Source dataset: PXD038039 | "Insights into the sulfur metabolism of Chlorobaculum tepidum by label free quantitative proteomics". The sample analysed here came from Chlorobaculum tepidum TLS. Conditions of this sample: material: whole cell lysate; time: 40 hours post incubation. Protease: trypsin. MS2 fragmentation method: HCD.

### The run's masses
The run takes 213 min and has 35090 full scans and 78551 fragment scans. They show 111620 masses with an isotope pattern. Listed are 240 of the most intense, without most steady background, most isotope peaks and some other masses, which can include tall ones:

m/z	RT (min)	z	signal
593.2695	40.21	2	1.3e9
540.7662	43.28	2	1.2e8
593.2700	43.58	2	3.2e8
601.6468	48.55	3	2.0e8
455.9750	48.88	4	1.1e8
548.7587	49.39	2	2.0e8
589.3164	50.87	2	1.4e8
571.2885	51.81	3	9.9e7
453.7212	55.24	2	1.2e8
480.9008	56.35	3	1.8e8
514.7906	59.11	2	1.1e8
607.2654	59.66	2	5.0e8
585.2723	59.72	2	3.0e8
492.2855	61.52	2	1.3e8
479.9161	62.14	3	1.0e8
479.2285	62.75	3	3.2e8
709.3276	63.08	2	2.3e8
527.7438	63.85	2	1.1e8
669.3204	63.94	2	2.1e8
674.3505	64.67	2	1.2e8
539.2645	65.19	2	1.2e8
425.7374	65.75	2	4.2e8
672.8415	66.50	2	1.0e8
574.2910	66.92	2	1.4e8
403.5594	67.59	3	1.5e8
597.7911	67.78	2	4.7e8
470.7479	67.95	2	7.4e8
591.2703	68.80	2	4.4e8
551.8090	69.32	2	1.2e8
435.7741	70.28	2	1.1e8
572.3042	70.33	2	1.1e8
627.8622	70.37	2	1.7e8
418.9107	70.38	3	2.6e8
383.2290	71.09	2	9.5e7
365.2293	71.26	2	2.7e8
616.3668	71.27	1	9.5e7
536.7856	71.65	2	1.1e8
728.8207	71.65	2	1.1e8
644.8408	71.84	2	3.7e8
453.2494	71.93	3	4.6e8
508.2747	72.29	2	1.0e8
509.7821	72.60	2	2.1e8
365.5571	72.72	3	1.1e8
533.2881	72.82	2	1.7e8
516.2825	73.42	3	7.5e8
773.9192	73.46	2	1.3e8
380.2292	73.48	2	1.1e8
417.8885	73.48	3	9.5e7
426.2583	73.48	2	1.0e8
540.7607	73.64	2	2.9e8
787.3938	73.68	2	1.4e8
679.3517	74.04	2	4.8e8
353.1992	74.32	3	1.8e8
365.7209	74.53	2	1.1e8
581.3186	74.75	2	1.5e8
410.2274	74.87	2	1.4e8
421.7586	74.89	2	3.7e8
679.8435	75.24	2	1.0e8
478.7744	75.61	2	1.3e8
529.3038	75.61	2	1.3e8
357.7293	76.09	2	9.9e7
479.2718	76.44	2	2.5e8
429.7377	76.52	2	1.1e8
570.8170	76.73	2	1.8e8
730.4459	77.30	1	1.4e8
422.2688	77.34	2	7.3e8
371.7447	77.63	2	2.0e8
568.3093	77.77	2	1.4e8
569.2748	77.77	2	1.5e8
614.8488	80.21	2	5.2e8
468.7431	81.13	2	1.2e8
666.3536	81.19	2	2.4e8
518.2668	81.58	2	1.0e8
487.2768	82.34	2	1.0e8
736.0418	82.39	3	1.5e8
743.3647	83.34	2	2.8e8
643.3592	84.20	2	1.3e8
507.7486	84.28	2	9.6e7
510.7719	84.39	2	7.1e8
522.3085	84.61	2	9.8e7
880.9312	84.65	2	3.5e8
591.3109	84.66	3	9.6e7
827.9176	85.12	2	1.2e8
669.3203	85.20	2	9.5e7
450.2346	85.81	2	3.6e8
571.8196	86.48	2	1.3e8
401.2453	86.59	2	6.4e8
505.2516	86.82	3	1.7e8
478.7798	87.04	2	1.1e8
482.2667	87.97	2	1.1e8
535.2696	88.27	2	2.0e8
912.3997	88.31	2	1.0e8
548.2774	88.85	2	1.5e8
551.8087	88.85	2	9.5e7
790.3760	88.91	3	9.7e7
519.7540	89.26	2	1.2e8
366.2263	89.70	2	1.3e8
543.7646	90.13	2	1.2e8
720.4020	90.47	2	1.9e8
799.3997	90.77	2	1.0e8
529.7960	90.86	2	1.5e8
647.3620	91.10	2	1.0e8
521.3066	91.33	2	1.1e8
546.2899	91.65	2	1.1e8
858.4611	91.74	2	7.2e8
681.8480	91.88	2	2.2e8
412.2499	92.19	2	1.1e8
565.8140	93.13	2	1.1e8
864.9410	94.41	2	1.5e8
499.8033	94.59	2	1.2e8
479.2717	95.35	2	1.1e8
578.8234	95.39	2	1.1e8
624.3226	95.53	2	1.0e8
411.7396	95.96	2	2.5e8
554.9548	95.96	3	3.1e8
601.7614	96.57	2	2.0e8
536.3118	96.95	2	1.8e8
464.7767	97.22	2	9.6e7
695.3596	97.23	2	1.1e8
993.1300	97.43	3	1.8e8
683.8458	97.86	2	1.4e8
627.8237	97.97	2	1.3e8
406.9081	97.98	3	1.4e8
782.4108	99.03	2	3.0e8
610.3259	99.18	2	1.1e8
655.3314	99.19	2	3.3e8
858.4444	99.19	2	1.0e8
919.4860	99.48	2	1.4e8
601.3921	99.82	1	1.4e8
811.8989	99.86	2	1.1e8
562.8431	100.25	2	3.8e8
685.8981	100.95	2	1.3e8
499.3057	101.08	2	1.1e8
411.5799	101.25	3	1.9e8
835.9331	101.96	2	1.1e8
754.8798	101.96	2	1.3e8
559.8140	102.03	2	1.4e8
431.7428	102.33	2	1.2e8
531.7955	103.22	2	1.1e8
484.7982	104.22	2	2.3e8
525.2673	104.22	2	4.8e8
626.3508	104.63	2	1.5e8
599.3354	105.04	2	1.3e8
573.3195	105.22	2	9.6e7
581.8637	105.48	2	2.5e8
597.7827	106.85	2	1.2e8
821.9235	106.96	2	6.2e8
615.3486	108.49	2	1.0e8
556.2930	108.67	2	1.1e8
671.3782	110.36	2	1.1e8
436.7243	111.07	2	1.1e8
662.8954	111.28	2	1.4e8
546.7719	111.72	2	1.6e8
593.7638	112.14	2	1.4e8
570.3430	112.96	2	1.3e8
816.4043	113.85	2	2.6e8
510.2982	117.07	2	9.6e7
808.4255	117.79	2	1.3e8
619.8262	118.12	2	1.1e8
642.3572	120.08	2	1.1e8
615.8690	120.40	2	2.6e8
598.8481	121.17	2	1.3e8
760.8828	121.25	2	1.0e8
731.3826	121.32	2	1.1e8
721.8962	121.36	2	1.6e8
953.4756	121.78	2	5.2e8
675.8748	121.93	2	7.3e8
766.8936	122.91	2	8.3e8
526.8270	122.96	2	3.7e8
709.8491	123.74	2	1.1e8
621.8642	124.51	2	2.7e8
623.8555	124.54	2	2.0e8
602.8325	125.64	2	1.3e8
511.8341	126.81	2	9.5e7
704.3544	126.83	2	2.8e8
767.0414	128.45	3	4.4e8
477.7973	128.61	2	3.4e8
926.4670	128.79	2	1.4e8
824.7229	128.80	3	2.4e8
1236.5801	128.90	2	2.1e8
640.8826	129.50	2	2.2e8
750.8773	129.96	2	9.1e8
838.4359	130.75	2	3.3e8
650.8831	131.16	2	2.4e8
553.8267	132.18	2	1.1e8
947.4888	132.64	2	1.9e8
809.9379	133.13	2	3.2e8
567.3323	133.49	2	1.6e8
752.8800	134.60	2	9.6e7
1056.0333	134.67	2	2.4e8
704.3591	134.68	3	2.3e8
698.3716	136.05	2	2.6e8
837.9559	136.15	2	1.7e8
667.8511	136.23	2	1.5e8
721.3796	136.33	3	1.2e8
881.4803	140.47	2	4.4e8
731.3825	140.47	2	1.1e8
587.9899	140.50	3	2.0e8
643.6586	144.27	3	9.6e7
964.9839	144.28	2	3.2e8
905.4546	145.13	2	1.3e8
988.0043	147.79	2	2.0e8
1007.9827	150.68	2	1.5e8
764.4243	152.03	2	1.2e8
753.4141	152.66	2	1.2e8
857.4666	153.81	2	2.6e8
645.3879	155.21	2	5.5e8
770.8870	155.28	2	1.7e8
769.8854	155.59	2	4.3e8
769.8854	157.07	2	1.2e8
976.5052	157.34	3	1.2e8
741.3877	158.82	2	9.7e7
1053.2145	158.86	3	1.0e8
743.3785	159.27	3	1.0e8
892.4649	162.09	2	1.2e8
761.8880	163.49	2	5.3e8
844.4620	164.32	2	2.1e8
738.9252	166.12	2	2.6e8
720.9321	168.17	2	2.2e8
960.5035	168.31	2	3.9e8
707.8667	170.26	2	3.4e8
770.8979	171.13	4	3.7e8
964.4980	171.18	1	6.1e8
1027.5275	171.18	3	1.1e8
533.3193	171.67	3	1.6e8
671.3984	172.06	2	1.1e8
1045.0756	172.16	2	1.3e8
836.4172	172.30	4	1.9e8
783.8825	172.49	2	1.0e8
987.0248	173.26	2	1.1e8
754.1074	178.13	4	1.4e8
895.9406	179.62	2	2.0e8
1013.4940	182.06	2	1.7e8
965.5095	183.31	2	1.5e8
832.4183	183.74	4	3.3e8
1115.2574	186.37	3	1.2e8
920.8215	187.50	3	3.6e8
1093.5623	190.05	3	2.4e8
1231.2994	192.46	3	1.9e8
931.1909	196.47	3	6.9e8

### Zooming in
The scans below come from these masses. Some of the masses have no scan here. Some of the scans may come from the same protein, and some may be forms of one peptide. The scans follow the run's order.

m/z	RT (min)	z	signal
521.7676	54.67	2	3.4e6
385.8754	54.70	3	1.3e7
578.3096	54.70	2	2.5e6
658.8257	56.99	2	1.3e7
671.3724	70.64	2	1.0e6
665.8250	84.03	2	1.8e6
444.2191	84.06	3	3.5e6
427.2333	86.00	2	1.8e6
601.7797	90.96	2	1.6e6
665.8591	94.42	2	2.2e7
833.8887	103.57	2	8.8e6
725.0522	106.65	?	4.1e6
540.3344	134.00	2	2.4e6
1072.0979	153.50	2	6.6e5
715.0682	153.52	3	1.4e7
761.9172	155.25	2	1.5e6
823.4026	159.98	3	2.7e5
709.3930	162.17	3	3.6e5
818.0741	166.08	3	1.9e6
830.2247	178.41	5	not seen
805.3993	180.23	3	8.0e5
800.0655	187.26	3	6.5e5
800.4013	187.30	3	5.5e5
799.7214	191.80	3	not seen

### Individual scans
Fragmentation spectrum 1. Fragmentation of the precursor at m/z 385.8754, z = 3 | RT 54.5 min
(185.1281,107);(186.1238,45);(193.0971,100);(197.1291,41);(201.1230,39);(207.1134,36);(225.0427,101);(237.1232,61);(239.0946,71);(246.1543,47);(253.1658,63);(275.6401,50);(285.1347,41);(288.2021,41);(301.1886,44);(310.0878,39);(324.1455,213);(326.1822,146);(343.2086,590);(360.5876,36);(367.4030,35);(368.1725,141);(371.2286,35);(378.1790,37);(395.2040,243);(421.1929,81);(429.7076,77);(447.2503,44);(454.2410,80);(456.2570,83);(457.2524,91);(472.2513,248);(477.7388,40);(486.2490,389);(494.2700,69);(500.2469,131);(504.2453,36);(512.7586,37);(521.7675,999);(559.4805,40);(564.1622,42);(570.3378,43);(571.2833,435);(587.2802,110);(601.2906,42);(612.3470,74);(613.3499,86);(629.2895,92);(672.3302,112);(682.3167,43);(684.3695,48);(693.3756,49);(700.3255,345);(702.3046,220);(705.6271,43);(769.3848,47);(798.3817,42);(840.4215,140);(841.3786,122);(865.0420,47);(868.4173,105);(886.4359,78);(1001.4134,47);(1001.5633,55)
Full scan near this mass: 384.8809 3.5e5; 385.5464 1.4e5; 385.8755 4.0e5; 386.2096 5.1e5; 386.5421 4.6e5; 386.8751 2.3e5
Sequences that fit:
  IALRDDEPAR - 0.99
Fragment matches: b2 185.13 | y2 246.15 | y5-H2O^2 285.13 | y3-NH3 326.18 | y3 343.21 | y7-NH3^2 421.19 | y7^2 429.71 | y4-H2O 454.24 | ALRD internal 456.26 | y4 472.25 | y8-NH3^2 477.74 | y8^2 486.25 | LRDD internal 500.25 | y9-H2O^2 512.76 | y9^2 521.77 | y5 587.28 | b6 684.37 | y6 702.30 | y7-NH3 841.38

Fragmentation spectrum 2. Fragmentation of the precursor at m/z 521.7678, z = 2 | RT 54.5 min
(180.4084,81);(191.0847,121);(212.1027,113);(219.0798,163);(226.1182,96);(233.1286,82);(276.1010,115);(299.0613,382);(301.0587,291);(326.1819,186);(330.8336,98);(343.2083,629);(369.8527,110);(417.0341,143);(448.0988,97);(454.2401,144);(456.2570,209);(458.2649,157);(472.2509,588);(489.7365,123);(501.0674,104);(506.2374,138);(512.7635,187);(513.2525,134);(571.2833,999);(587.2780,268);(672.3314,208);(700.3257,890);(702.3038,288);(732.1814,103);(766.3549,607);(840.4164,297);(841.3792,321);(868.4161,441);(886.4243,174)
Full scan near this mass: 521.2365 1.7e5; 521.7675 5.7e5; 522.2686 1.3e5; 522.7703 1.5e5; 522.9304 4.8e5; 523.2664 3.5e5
Compared with scan 1, the neutral mass is about 113.08 Da lighter. The two peak together, so the shorter may have broken off the longer in the ion source. Recurring here: scan 1's y3, y4, y5 and y6. Shifted by that mass: scan 1's b6 to 571.28 (b5 here).
Sequences that fit:
  ALRDDEPAR - 0.99
Fragment matches: y3-NH3 326.18 | y3 343.21 | y4-H2O 454.24 | b4 456.26 | y4 472.25 | p-H2O^2 512.76 | p-NH3^2 513.25 | b5 571.28 | y5 587.28 | a6 672.33 | b6 700.33 | y6 702.30 | a8 840.42 | y7-NH3 841.38 | b8 868.42

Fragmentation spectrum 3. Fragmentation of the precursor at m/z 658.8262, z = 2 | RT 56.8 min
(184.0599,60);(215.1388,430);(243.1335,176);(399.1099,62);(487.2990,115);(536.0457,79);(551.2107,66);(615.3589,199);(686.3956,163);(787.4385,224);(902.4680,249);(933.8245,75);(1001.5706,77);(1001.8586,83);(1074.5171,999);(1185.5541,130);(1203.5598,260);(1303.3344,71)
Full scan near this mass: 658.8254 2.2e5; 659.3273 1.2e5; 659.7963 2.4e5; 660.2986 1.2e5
Sequences that fit:
  IEGDDTAQQALR - 0.99
Fragment matches: a2 215.14 | b2 243.13 | y4 487.30 | y5 615.36 | y6 686.40 | y7 787.44 | y8 902.47 | y10 1074.52 | y11-H2O 1185.55 | y11 1203.56

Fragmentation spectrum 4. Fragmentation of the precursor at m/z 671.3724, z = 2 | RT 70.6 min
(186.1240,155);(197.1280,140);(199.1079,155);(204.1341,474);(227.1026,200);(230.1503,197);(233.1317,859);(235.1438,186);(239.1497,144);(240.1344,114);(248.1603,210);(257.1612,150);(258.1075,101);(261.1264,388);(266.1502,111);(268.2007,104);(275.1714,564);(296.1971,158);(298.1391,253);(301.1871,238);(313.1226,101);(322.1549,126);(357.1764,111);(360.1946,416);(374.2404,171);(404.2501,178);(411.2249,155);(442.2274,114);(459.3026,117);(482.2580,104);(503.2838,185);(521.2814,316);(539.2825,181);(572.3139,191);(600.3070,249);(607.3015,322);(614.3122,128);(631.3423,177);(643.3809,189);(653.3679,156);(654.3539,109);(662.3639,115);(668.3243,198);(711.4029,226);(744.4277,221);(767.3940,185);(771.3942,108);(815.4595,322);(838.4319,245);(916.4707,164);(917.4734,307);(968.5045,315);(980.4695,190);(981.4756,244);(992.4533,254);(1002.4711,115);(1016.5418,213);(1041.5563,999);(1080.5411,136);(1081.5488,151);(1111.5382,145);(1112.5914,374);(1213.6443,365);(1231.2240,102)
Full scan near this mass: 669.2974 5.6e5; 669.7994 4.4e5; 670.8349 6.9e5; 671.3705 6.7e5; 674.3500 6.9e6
Sequences that fit:
  KTAPEALQEVAGK - 0.99
Fragment matches: y2-H2O 186.12 | y2 204.13 | b2 230.15 | y3-H2O 257.16 | y3 275.17 | APE internal 298.14 | b3 301.19 | QEV internal 357.18 | y4 374.24 | b8-H2O^2 411.22 | EALQ internal 442.23 | y5 503.28 | y10^2 521.28 | PEALQ internal 539.28 | y6-NH3 614.31 | y6 631.34 | p-H2O^2 662.36 | PEALQE internal 668.32 | b7 711.40 | y7 744.43 | y8 815.46 | b9 968.50 | y10 1041.56 | y11 1112.59 | y12 1213.64

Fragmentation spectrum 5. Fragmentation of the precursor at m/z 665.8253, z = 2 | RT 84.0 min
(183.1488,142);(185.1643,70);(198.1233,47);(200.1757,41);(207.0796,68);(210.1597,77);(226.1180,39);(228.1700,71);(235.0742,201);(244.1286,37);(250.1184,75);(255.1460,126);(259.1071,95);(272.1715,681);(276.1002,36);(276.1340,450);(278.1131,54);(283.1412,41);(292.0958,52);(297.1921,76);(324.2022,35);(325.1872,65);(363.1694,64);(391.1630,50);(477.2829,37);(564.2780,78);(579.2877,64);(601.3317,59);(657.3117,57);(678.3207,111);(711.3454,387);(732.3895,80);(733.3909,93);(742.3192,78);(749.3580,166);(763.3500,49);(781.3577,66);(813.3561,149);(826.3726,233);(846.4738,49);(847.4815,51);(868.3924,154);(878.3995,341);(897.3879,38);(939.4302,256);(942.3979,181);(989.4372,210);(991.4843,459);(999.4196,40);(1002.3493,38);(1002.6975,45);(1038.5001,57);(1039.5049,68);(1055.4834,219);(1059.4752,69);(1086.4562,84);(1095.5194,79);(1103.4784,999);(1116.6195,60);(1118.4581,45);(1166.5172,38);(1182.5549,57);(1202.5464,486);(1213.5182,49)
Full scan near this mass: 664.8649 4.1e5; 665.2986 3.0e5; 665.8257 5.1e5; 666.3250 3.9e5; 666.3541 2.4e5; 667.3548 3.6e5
Sequences that fit:
  KVNYDFYEPR - 0.99
Fragment matches: a2 200.18 | b2-H2O 210.16 | b2 228.17 | NY-CO internal 250.12 | y2-NH3 255.15 | y2 272.17 | NY internal 278.11 | b3-H2O 324.20 | b3-NH3 325.19 | y4 564.28 | p-NH3^2 657.31 | y5 711.35 | b6-H2O 749.36 | y6 826.37 | y7 989.44 | b8 1059.48 | y8-NH3 1086.46 | y8 1103.48 | y9 1202.55
Apparently also in the isolation window: FQIEAGM(ox)EYAR (2+, m/z 665.81): b2 276.13 | y6 742.32 | y7 813.36 | y8 942.40 | y9 1055.48

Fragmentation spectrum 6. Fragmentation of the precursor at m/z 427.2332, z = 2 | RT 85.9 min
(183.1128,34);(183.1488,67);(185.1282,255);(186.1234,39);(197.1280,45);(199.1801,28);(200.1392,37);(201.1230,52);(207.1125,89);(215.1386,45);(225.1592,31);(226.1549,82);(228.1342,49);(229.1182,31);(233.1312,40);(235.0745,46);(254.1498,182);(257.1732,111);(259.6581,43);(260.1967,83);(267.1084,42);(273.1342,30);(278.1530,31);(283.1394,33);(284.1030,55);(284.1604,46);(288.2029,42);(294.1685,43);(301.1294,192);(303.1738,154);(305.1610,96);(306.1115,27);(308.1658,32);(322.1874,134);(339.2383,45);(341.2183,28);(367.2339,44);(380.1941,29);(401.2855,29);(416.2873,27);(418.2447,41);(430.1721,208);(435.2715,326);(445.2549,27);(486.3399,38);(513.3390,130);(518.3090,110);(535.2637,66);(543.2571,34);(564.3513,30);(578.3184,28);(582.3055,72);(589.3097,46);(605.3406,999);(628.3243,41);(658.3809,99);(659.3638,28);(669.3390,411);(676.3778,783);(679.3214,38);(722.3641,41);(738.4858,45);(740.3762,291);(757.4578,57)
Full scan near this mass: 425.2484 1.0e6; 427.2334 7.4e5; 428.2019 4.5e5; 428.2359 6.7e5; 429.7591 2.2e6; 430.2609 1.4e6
Sequences that fit:
  LASM(ox)LFR - 0.99
Fragment matches: b2 185.13 | b3-H2O 254.15 | y2-NH3 305.16 | ASM(ox) internal 306.11 | y2 322.19 | y3-NH3 418.24 | y3 435.27 | y4-CH4SO 518.31 | y4 582.31 | y5-CH4SO 605.34 | y5 669.34 | y6-CH4SO 676.38 | y6-H2O 722.36 | y6 740.38

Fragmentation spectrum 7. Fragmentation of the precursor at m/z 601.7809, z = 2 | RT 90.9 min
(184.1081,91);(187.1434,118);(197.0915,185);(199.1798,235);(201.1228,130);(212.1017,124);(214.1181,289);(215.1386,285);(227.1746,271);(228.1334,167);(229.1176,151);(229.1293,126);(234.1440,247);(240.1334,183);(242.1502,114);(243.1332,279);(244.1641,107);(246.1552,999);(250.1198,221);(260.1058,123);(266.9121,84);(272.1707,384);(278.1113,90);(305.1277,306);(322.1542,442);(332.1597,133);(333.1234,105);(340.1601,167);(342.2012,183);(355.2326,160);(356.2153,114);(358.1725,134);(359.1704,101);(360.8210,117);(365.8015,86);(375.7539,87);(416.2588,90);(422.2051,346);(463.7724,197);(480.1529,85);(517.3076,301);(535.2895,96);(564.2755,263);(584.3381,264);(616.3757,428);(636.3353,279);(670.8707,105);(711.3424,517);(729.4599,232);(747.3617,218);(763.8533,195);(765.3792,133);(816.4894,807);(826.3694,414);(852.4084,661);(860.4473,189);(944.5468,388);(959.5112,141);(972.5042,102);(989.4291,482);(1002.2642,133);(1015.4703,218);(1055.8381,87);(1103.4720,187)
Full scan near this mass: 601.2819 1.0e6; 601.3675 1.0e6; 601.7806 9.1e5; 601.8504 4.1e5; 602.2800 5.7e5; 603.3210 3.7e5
Compared with scan 5, the neutral mass is about 128.09 Da lighter. Recurring here: that scan's y2, y4, y5, y6, y7 and y8.
Sequences that fit:
  VNYDFYEPR - 0.90
Fragment matches: b2-NH3 197.09 | b2 214.12 | y2 272.17 | b3-H2O 359.17 | y4 564.28 | y5 711.34 | y6 826.37 | y7 989.43 | y8 1103.47
Apparently also in the isolation window: WYSETLGMSK (2+, m/z 601.28): y2 234.14 | y4 422.21 | y5 535.29 | y6 636.34 | y7 765.38 | y8 852.41 | y9 1015.47

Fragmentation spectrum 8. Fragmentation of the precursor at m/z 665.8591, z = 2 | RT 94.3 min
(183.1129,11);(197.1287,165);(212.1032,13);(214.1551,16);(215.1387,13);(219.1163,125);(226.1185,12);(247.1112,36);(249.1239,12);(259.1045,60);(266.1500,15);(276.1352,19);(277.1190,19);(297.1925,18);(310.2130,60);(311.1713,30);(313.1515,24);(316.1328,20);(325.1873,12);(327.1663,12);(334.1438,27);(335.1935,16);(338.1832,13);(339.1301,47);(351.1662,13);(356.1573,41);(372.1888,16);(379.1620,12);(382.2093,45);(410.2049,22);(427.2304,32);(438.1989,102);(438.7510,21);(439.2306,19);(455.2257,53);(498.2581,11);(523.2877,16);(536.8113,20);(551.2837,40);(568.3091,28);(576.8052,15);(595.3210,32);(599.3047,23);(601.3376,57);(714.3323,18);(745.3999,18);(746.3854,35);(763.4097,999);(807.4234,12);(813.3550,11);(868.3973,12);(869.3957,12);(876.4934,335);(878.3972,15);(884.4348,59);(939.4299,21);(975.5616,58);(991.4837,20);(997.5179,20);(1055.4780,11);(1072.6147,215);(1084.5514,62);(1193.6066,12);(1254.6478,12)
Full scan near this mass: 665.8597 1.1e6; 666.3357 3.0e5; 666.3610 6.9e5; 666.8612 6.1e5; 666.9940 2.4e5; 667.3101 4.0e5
Sequences that fit:
  SGNPVLPAGVTYR - 0.99
Fragment matches: PV internal 197.13 | NP internal 212.10 | PAG internal 226.12 | b3 259.10 | PVL internal 310.21 | NPV internal 311.17 | PAGV internal 325.19 | y2 338.18 | b4-NH3 339.13 | b4 356.16 | y7^2 382.21 | a5 427.23 | b5-NH3 438.20 | y8^2 438.75 | y3 439.23 | b5 455.23 | y10^2 536.81 | b6-NH3 551.28 | b6 568.31 | y5 595.32 | y7-H2O 745.40 | y7-NH3 746.39 | y7 763.41 | y8 876.49 | y9 975.56 | y10 1072.61
Apparently also in the isolation window: M(ox)VSLGIDTYSTK (2+, m/z 665.83): b2 247.11 | b3 334.14 | y3 335.19 | y4 498.26 | y5 599.30 | y6 714.33 | y8 884.43 | y9 997.52 | y10 1084.55

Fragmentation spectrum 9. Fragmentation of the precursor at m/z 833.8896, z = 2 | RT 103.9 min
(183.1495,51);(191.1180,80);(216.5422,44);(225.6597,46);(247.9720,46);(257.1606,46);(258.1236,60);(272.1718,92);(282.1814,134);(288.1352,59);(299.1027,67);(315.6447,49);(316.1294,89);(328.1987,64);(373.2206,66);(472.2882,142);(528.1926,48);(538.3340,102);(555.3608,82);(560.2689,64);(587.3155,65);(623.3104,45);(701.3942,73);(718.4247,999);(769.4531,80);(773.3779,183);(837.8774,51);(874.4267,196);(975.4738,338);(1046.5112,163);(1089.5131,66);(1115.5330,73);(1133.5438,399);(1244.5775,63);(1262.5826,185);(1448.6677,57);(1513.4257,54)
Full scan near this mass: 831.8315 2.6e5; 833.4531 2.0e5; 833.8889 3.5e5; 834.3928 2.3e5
Sequences that fit:
  FAWESATTGEDVTPR - 0.99
Fragment matches: a2 191.12 | AW internal 258.12 | y2 272.17 | WE-CO internal 288.14 | WE internal 316.13 | y3 373.22 | y4 472.29 | y5 587.32 | y7 773.38 | y8 874.43 | y9 975.47 | y10 1046.51 | y11-H2O 1115.53 | y11 1133.54 | y12-H2O 1244.58 | y12 1262.58 | y13 1448.67

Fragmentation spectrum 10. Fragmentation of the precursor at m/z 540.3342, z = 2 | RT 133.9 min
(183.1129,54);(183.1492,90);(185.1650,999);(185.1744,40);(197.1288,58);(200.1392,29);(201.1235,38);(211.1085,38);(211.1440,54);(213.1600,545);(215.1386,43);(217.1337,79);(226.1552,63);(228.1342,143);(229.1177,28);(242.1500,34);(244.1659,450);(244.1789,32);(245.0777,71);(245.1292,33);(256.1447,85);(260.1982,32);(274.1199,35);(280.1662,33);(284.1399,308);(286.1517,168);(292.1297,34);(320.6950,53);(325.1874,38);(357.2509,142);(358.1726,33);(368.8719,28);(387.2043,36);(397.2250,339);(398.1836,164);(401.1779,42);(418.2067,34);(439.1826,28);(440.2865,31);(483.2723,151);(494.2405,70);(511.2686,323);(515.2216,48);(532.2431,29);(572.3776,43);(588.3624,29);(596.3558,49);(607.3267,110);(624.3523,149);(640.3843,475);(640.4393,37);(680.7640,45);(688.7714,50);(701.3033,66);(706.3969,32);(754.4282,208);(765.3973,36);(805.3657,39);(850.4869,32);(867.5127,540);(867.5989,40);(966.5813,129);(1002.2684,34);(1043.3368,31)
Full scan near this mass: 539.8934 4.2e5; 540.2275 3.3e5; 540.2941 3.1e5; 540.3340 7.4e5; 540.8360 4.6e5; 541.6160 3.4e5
Sequences that fit:
  IVINPWLPK - 0.99
Fragment matches: LP-CO internal 183.15 | a2 185.17 | IN-CO internal 200.14 | LP internal 211.14 | b2 213.16 | y2-H2O 226.16 | IN internal 228.13 | y2 244.17 | PW-CO internal 256.14 | PW internal 284.14 | y5^2 320.70 | INP internal 325.19 | y3 357.25 | PWL internal 397.23 | NPW internal 398.18 | b4 440.29 | INPW internal 511.27 | y5 640.38 | b6-NH3 706.40 | y6 754.43 | y7-NH3 850.49 | y7 867.51 | y8 966.58

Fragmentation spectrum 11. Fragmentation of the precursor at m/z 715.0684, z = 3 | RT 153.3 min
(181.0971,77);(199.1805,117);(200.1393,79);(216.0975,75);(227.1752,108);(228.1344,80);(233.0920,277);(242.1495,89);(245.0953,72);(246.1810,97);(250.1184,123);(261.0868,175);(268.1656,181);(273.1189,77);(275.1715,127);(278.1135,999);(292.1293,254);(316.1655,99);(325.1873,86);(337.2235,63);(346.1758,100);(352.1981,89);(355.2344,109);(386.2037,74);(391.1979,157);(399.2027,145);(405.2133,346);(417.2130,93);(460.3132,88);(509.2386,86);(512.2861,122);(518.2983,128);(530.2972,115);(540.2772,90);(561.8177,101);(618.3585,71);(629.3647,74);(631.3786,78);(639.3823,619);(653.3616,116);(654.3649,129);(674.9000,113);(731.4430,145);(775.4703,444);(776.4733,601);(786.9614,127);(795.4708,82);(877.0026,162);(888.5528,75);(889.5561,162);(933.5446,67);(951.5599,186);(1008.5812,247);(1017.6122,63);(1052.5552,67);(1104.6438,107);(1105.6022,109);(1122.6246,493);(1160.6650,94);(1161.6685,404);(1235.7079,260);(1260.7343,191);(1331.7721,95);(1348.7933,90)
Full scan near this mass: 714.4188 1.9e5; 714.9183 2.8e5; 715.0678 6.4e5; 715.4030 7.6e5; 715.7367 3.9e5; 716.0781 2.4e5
Sequences that fit:
  YNIYQLLINGPSKPGPIGAK - 0.99
Fragment matches: LL-CO internal 199.18 | y2-H2O 200.14 | LL internal 227.18 | NI internal 228.13 | QL internal 242.15 | a2 250.12 | b2-NH3 261.09 | GPI internal 268.17 | y3 275.17 | b2 278.11 | YQ internal 292.13 | GPIG internal 325.19 | QLL internal 355.23 | b3 391.20 | IYQ internal 405.21 | IYQL internal 518.30 | y12^2 561.82 | y13^2 618.36 | y7 639.38 | y14^2 674.90 | y15^2 731.44 | y16-NH3^2 786.96 | y16^2 795.47 | y17^2 877.00 | y18^2 933.54 | y10 951.56 | y11 1008.58 | y12-NH3 1105.60 | y12 1122.62 | y13 1235.71 | y14-NH3 1331.77 | y14 1348.79

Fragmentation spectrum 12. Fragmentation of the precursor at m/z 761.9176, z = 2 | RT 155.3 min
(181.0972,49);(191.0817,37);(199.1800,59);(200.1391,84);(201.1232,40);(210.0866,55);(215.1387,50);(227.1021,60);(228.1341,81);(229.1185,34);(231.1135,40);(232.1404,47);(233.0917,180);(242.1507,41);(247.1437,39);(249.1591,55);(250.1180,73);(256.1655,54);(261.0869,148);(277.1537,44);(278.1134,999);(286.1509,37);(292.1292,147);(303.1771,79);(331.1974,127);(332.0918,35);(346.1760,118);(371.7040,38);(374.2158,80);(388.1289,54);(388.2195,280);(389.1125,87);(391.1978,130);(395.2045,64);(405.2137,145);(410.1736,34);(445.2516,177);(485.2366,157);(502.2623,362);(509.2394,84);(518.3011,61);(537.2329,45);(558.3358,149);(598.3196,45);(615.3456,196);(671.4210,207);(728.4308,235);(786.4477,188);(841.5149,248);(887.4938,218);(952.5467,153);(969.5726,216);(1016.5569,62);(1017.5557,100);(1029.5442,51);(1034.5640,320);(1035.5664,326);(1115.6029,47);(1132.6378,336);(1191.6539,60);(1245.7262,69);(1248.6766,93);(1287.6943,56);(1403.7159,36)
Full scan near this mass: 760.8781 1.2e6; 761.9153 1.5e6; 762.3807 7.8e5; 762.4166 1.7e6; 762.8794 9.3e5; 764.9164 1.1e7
Relative to scan 11, this peptide measures about 620.36 Da lighter. The peaks in common include scan 11's b2 and b3. Shifted by that mass: that scan's y10 to 331.20 (y3 here), y11 to 388.22 (y4 here), y12 to 502.26 (y5 here), y13 to 615.35 (y6 here), y14 to 728.43 (y7 here).
Sequences that fit:
  YNIYQLLINGPSK - 0.99
Fragment matches: NI-CO internal 200.14 | NI internal 228.13 | QL internal 242.15 | IY-CO internal 249.16 | a2 250.12 | b2-NH3 261.09 | IY internal 277.15 | b2 278.11 | YQ internal 292.13 | y3 331.20 | y4 388.22 | b3 391.20 | IYQ internal 405.21 | y5-NH3 485.24 | y5 502.26 | IYQL internal 518.30 | b4-NH3 537.23 | y6-NH3 598.32 | y6 615.35 | y7 728.43 | y8 841.51 | y9-NH3 952.55 | y9 969.57 | y10-NH3 1115.60 | y10 1132.64 | y11 1245.73

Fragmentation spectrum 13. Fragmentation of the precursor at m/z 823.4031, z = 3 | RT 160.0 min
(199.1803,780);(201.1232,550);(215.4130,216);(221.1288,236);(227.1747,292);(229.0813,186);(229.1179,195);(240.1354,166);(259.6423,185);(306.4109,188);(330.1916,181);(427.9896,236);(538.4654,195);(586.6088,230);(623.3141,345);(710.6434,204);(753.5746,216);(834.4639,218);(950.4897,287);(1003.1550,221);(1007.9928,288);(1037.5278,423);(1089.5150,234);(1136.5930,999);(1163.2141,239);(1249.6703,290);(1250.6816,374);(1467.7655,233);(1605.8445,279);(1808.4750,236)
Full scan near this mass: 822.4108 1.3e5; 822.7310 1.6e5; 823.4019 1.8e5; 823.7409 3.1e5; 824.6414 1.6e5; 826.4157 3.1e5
Sequences that fit:
  LIYTGM(ox)EEEHIVSDVIYGVER - 0.90
Fragment matches: a2 199.18 | b2 227.17 | y5 623.31 | y8 950.49 | y9 1037.53 | y10 1136.59 | y11 1249.67 | y11 isotope 1250.68

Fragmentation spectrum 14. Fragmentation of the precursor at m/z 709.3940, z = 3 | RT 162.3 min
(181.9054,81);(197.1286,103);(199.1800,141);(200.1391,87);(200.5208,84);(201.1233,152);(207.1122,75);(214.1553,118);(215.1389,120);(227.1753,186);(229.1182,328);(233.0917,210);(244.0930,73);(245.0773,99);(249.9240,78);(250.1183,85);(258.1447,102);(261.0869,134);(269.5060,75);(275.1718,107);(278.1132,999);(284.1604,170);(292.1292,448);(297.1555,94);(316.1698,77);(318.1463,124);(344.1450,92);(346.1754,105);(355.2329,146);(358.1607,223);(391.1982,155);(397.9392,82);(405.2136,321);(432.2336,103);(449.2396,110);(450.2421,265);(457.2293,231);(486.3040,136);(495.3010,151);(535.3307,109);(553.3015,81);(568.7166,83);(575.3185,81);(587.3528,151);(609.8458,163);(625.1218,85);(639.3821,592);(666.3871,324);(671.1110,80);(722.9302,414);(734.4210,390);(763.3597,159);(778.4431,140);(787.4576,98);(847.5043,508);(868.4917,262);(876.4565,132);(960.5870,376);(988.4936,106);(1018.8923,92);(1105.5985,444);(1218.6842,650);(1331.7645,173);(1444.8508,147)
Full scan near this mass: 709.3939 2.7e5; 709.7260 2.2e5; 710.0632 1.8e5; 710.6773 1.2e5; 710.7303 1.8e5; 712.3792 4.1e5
Sequences that fit:
  YNIYQLLIN(-nh3)GPSKPGPIGAK - 0.35
Fragment matches: LL-CO internal 199.18 | y2-H2O 200.14 | y2-NH3 201.12 | LL internal 227.18 | a2 250.12 | y3-NH3 258.14 | b2-NH3 261.09 | y3 275.17 | b2 278.11 | YQ internal 292.13 | QLL internal 355.23 | b3 391.20 | IYQ internal 405.21 | y12^2 553.30 | y13^2 609.85 | y7 639.38 | y14^2 666.39 | y15^2 722.93 | y16-NH3^2 778.44 | y17^2 868.49 | y12 1105.60 | y13 1218.68 | y14 1331.76 | y15 1444.85

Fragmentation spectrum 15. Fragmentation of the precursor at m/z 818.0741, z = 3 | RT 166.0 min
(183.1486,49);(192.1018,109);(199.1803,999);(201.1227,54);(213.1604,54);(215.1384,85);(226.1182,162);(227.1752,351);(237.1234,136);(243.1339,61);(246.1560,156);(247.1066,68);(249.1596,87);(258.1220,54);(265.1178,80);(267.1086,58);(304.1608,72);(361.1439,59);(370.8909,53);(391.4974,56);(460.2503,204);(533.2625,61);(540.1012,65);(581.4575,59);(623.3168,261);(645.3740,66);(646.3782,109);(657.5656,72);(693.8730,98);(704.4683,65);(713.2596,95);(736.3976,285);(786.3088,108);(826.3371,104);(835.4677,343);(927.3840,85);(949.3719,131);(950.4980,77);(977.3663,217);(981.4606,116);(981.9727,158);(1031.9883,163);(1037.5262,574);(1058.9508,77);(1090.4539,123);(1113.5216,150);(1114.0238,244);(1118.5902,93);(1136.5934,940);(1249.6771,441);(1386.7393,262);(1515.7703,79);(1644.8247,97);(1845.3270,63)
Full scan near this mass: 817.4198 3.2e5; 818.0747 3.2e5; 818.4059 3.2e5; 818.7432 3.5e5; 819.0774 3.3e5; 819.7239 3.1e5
Compared with scan 13, the neutral mass is about 15.99 Da lighter. The peaks in common include scan 13's b2, y5, y8, y9, y10 and y11.
Sequences that fit:
  LIYTGMEEEHIVSDVIYGVER - 0.99
Fragment matches: a2 199.18 | IV internal 213.16 | b2 227.18 | YT-CO internal 237.12 | YT-H2O internal 247.11 | YT internal 265.12 | EH internal 267.11 | y2 304.16 | y4 460.25 | y5 623.32 | y12^2 693.87 | y6 736.40 | y7 835.47 | y8 950.50 | y17^2 981.46 | y18^2 1031.99 | y9 1037.53 | y19^2 1113.52 | y19^2 isotope 1114.02 | y10-H2O 1118.59 | y10 1136.59 | y11 1249.68 | y12 1386.74 | y13 1515.77 | y14 1644.82

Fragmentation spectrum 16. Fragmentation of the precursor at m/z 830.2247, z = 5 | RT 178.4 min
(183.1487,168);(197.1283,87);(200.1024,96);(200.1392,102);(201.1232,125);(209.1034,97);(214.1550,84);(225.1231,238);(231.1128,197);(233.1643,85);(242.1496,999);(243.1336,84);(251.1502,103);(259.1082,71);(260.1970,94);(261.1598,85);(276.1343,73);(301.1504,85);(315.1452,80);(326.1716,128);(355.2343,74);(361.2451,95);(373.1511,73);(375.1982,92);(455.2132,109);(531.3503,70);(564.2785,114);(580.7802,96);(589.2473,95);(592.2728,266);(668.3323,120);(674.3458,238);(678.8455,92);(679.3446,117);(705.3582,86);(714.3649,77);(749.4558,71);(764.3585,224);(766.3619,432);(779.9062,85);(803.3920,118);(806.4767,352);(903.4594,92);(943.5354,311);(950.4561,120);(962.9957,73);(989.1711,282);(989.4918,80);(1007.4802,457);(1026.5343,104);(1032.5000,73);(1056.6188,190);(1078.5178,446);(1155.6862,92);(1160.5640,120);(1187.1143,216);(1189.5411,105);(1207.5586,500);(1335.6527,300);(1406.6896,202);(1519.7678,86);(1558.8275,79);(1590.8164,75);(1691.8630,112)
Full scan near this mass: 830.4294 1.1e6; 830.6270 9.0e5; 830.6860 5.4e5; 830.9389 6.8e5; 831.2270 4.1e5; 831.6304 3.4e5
Sequences that fit:
  TAQFDLENLHNNTELGIHAASVGGSWQTVIHGFAGLTLK - 0.90
Fragment matches: y2 260.20 | b3 301.15 | y3 361.25 | y5 531.35 | y7 749.46 | y8 806.48 | y9 943.54 | b9 1032.50 | y10 1056.62 | y11 1155.69
Apparently also in the isolation window: IQIPLDEHPTIEQLTALAKEAGFEGEIAER (4+, m/z 830.43): b2 242.15 | b3 355.23 | y3 375.20 | y6 674.35 | y7 803.39 | y8 950.46 | y9 1007.48 | y10 1078.52 | y11 1207.56 | y12 1335.65 | y13 1406.69 | y14 1519.77 | y15 1590.82 | y16 1691.86

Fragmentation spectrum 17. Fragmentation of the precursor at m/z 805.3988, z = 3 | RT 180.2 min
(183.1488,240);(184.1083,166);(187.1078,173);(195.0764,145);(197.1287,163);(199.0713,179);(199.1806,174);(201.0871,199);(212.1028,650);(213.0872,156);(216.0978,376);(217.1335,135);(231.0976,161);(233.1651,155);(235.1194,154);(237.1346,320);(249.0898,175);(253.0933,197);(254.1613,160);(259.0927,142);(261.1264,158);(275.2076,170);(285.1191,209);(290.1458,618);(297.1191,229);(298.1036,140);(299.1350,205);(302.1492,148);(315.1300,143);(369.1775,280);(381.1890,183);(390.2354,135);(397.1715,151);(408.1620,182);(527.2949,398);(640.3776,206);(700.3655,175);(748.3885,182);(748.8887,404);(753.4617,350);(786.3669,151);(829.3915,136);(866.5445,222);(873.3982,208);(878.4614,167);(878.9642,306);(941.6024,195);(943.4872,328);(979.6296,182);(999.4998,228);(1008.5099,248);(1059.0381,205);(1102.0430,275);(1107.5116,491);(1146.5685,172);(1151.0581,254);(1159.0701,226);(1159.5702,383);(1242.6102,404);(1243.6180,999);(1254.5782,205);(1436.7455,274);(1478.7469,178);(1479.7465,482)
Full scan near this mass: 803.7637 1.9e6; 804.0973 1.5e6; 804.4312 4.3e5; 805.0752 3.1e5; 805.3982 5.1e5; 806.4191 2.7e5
Sequences that fit:
  QADVLLM(ox)M(ox)LLFPHSFSFEEK - 0.90
Fragment matches: b3-H2O 297.12 | b3-NH3 298.10 | b3 315.13 | b4-NH3 397.17 | y6 786.37 | y7 873.40 | y9 1107.51 | y10 1254.58

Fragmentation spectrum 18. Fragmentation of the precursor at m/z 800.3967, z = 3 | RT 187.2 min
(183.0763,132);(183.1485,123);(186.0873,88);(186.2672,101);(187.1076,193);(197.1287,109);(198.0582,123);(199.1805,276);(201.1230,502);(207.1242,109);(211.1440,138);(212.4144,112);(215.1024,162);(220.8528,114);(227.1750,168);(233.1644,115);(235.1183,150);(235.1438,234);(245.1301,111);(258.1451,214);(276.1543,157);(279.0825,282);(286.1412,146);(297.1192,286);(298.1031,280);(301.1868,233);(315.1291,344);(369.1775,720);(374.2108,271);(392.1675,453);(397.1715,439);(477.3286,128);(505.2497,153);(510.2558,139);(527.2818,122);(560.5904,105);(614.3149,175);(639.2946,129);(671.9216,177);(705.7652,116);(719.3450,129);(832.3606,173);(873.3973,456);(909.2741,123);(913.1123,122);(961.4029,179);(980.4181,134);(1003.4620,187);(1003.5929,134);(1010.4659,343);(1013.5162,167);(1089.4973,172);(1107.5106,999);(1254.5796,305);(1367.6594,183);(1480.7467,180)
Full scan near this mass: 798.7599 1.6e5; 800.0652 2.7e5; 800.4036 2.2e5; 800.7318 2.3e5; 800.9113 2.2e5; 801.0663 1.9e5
Sequences that fit:
  QADVLLM(ox)MLLFPHSFSFEEK via the M+1 peak - 0.60
  QADVLLMM(ox)LLFPHSFSFEEK via the M+1 peak - 0.40
Positional isomers that this scan does not fully resolve.
Fragment matches, assuming the first: b2-NH3 183.08 | DV-CO internal 187.11 | LL-CO internal 199.18 | PH-CO internal 207.12 | DV internal 215.10 | LL internal 227.18 | PH internal 235.12 | ML internal 245.13 | y2-H2O 258.15 | y2 276.15 | M(ox)M internal 279.08 | ADV internal 286.14 | b3-H2O 297.12 | b3-NH3 298.10 | b3 315.13 | LLM(ox) internal 374.21 | LM(ox)M internal 392.17 | b4-NH3 397.17 | LLM(ox)M internal 505.25 | b5-NH3 510.26 | b5 527.28 | y5 639.29 | y7 873.40 | y8 1010.47 | b9-H2O 1013.52 | y9-H2O 1089.50 | y9 1107.51 | y10 1254.58 | y11 1367.66 | y12 1480.75

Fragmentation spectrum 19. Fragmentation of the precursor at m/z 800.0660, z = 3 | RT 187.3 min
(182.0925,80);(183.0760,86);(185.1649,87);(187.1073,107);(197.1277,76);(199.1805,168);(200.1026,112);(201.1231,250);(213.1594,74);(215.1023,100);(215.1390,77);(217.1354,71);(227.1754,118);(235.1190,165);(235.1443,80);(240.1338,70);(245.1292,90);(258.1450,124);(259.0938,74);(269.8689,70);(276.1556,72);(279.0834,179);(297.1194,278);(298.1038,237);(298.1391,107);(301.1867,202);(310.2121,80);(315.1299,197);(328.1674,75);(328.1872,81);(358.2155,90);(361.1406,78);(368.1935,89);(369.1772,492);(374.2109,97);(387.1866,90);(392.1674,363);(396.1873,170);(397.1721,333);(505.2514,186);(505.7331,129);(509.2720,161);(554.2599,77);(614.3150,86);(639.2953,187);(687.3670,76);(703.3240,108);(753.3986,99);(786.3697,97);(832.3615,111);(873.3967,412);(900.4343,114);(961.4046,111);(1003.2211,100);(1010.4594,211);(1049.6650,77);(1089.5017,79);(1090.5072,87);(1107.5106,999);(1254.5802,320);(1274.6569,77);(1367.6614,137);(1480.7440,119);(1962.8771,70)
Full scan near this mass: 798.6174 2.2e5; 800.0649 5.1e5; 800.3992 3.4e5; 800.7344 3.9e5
Compared with scan 17, the neutral mass is about 16.00 Da lighter. The peaks in common include scan 17's b3, y6, y7, y9 and y10.
Sequences that fit:
  QADVLLMM(ox)LLFPHSFSFEEK - 0.85
  QADVLLM(ox)MLLFPHSFSFEEK - 0.15
Positional isomers that this scan does not fully resolve.
Fragment matches, assuming the first: b2-H2O 182.09 | b2-NH3 183.08 | VL-CO internal 185.16 | DV-CO internal 187.11 | LL-CO internal 199.18 | b2 200.10 | VL internal 213.16 | DV internal 215.10 | FP-CO internal 217.14 | LL internal 227.18 | PH internal 235.12 | FP internal 245.13 | y2-H2O 258.15 | EE internal 259.09 | y2 276.16 | MM(ox) internal 279.08 | b3-H2O 297.12 | b3-NH3 298.10 | b3 315.13 | DVL internal 328.19 | LLM internal 358.22 | M(ox)LL internal 374.21 | y3-H2O 387.19 | LMM(ox) internal 392.17 | b4-H2O 396.19 | b4-NH3 397.17 | LLMM(ox) internal 505.25 | y8^2 505.73 | b5-H2O 509.27 | y9^2 554.26 | y5 639.30 | PHSFSF internal 703.32 | b7-H2O 753.40 | y6 786.37 | y7 873.40 | b8-H2O 900.43 | y8 1010.46 | y9-H2O 1089.50 | y9-H2O isotope 1090.51 | y9 1107.51 | y10 1254.58 | b11-NH3 1274.66 | y11 1367.66 | y12 1480.74

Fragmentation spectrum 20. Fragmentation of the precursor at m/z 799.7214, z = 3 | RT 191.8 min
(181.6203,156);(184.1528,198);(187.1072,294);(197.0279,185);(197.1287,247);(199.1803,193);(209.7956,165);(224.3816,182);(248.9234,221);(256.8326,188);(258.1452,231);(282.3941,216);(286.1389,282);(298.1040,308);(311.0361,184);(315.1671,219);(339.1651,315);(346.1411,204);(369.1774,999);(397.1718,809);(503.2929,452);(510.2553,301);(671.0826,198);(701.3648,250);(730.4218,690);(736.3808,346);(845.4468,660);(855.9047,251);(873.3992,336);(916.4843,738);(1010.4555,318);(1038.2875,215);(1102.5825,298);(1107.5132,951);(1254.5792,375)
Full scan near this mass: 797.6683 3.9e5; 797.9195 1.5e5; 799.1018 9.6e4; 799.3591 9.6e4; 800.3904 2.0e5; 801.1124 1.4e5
Compared with scan 19, the neutral mass is about 1.03 Da lighter. Recurring here: that scan's y7, y8, y9 and y10.
Sequences that fit:
  (pyro)-QADVLLM(ox)M(ox)LLFPHSFSFEEK - 0.90
Fragment matches: y2-H2O 258.15 | ADV internal 286.14 | b3 298.10 | a4 369.18 | b4 397.17 | b5 510.26 | y7 873.40 | y8 1010.46 | y9 1107.51 | y10 1254.58
Apparently also in the isolation window: GALSQALVDEVIVSVADGAVTVQR (3+, m/z 799.77): y4 503.29 | y7 730.42 | y8 845.45 | y9 916.48 | y11 1102.58

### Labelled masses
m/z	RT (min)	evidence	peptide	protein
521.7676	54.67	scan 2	ALRDDEPAR	Glycosyl hydrolase, family 65 (Q8KE52)
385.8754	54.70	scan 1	IALRDDEPAR	Glycosyl hydrolase, family 65 (Q8KE52)
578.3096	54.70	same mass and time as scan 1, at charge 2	IALRDDEPAR	Glycosyl hydrolase, family 65 (Q8KE52)
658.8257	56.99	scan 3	IEGDDTAQQALR	Glycosyl hydrolase, family 65 (Q8KE52)
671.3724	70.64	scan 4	KTAPEALQEVAGK	Glycosyl hydrolase, family 65 (Q8KE52)
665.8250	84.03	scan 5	KVNYDFYEPR	Glycosyl hydrolase, family 65 (Q8KE52)
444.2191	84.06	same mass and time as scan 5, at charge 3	KVNYDFYEPR	Glycosyl hydrolase, family 65 (Q8KE52)
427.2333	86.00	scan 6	LASM(ox)LFR	Glycosyl hydrolase, family 65 (Q8KE52)
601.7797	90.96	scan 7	VNYDFYEPR	Glycosyl hydrolase, family 65 (Q8KE52)
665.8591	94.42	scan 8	SGNPVLPAGVTYR	Glycosyl hydrolase, family 65 (Q8KE52)
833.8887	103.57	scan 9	FAWESATTGEDVTPR	Glycosyl hydrolase, family 65 (Q8KE52)
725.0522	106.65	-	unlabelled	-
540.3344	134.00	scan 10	IVINPWLPK	Glycosyl hydrolase, family 65 (Q8KE52)
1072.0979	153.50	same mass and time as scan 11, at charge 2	YNIYQLLINGPSKPGPIGAK	Glycosyl hydrolase, family 65 (Q8KE52)
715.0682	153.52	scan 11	YNIYQLLINGPSKPGPIGAK	Glycosyl hydrolase, family 65 (Q8KE52)
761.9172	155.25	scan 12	YNIYQLLINGPSK	Glycosyl hydrolase, family 65 (Q8KE52)
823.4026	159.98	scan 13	LIYTGM(ox)EEEHIVSDVIYGVER	Glycosyl hydrolase, family 65 (Q8KE52)
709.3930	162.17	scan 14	YNIYQLLIN(-nh3)GPSKPGPIGAK (only a guess)	Glycosyl hydrolase, family 65 (Q8KE52), if the peptide is right
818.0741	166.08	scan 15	LIYTGMEEEHIVSDVIYGVER	Glycosyl hydrolase, family 65 (Q8KE52)
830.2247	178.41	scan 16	TAQFDLENLHNNTELGIHAASVGGSWQTVIHGFAGLTLK	Glycosyl hydrolase, family 65 (Q8KE52)
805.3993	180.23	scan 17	QADVLLM(ox)M(ox)LLFPHSFSFEEK	Glycosyl hydrolase, family 65 (Q8KE52)
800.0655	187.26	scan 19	QADVLLMM(ox)LLFPHSFSFEEK (site uncertain)	Glycosyl hydrolase, family 65 (Q8KE52)
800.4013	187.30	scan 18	QADVLLM(ox)MLLFPHSFSFEEK via the M+1 peak (site uncertain)	Glycosyl hydrolase, family 65 (Q8KE52)
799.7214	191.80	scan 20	(pyro)-QADVLLM(ox)M(ox)LLFPHSFSFEEK	Glycosyl hydrolase, family 65 (Q8KE52)

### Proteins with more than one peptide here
- Scans 1, 2, 3, 4, 5, 6, 7, 8, 9, 10, 11, 12, 13, 15, 16, 17, 18, 19 and 20: 15 peptides of Glycosyl hydrolase, family 65 (CT0838, Q8KE52). These scans cover residues 322-353, 412-426, 437-457, 525-531, 535-557, 596-608, 618-647, 679-717 and 721-729 of its 791 residues. Scan 14 may belong here too.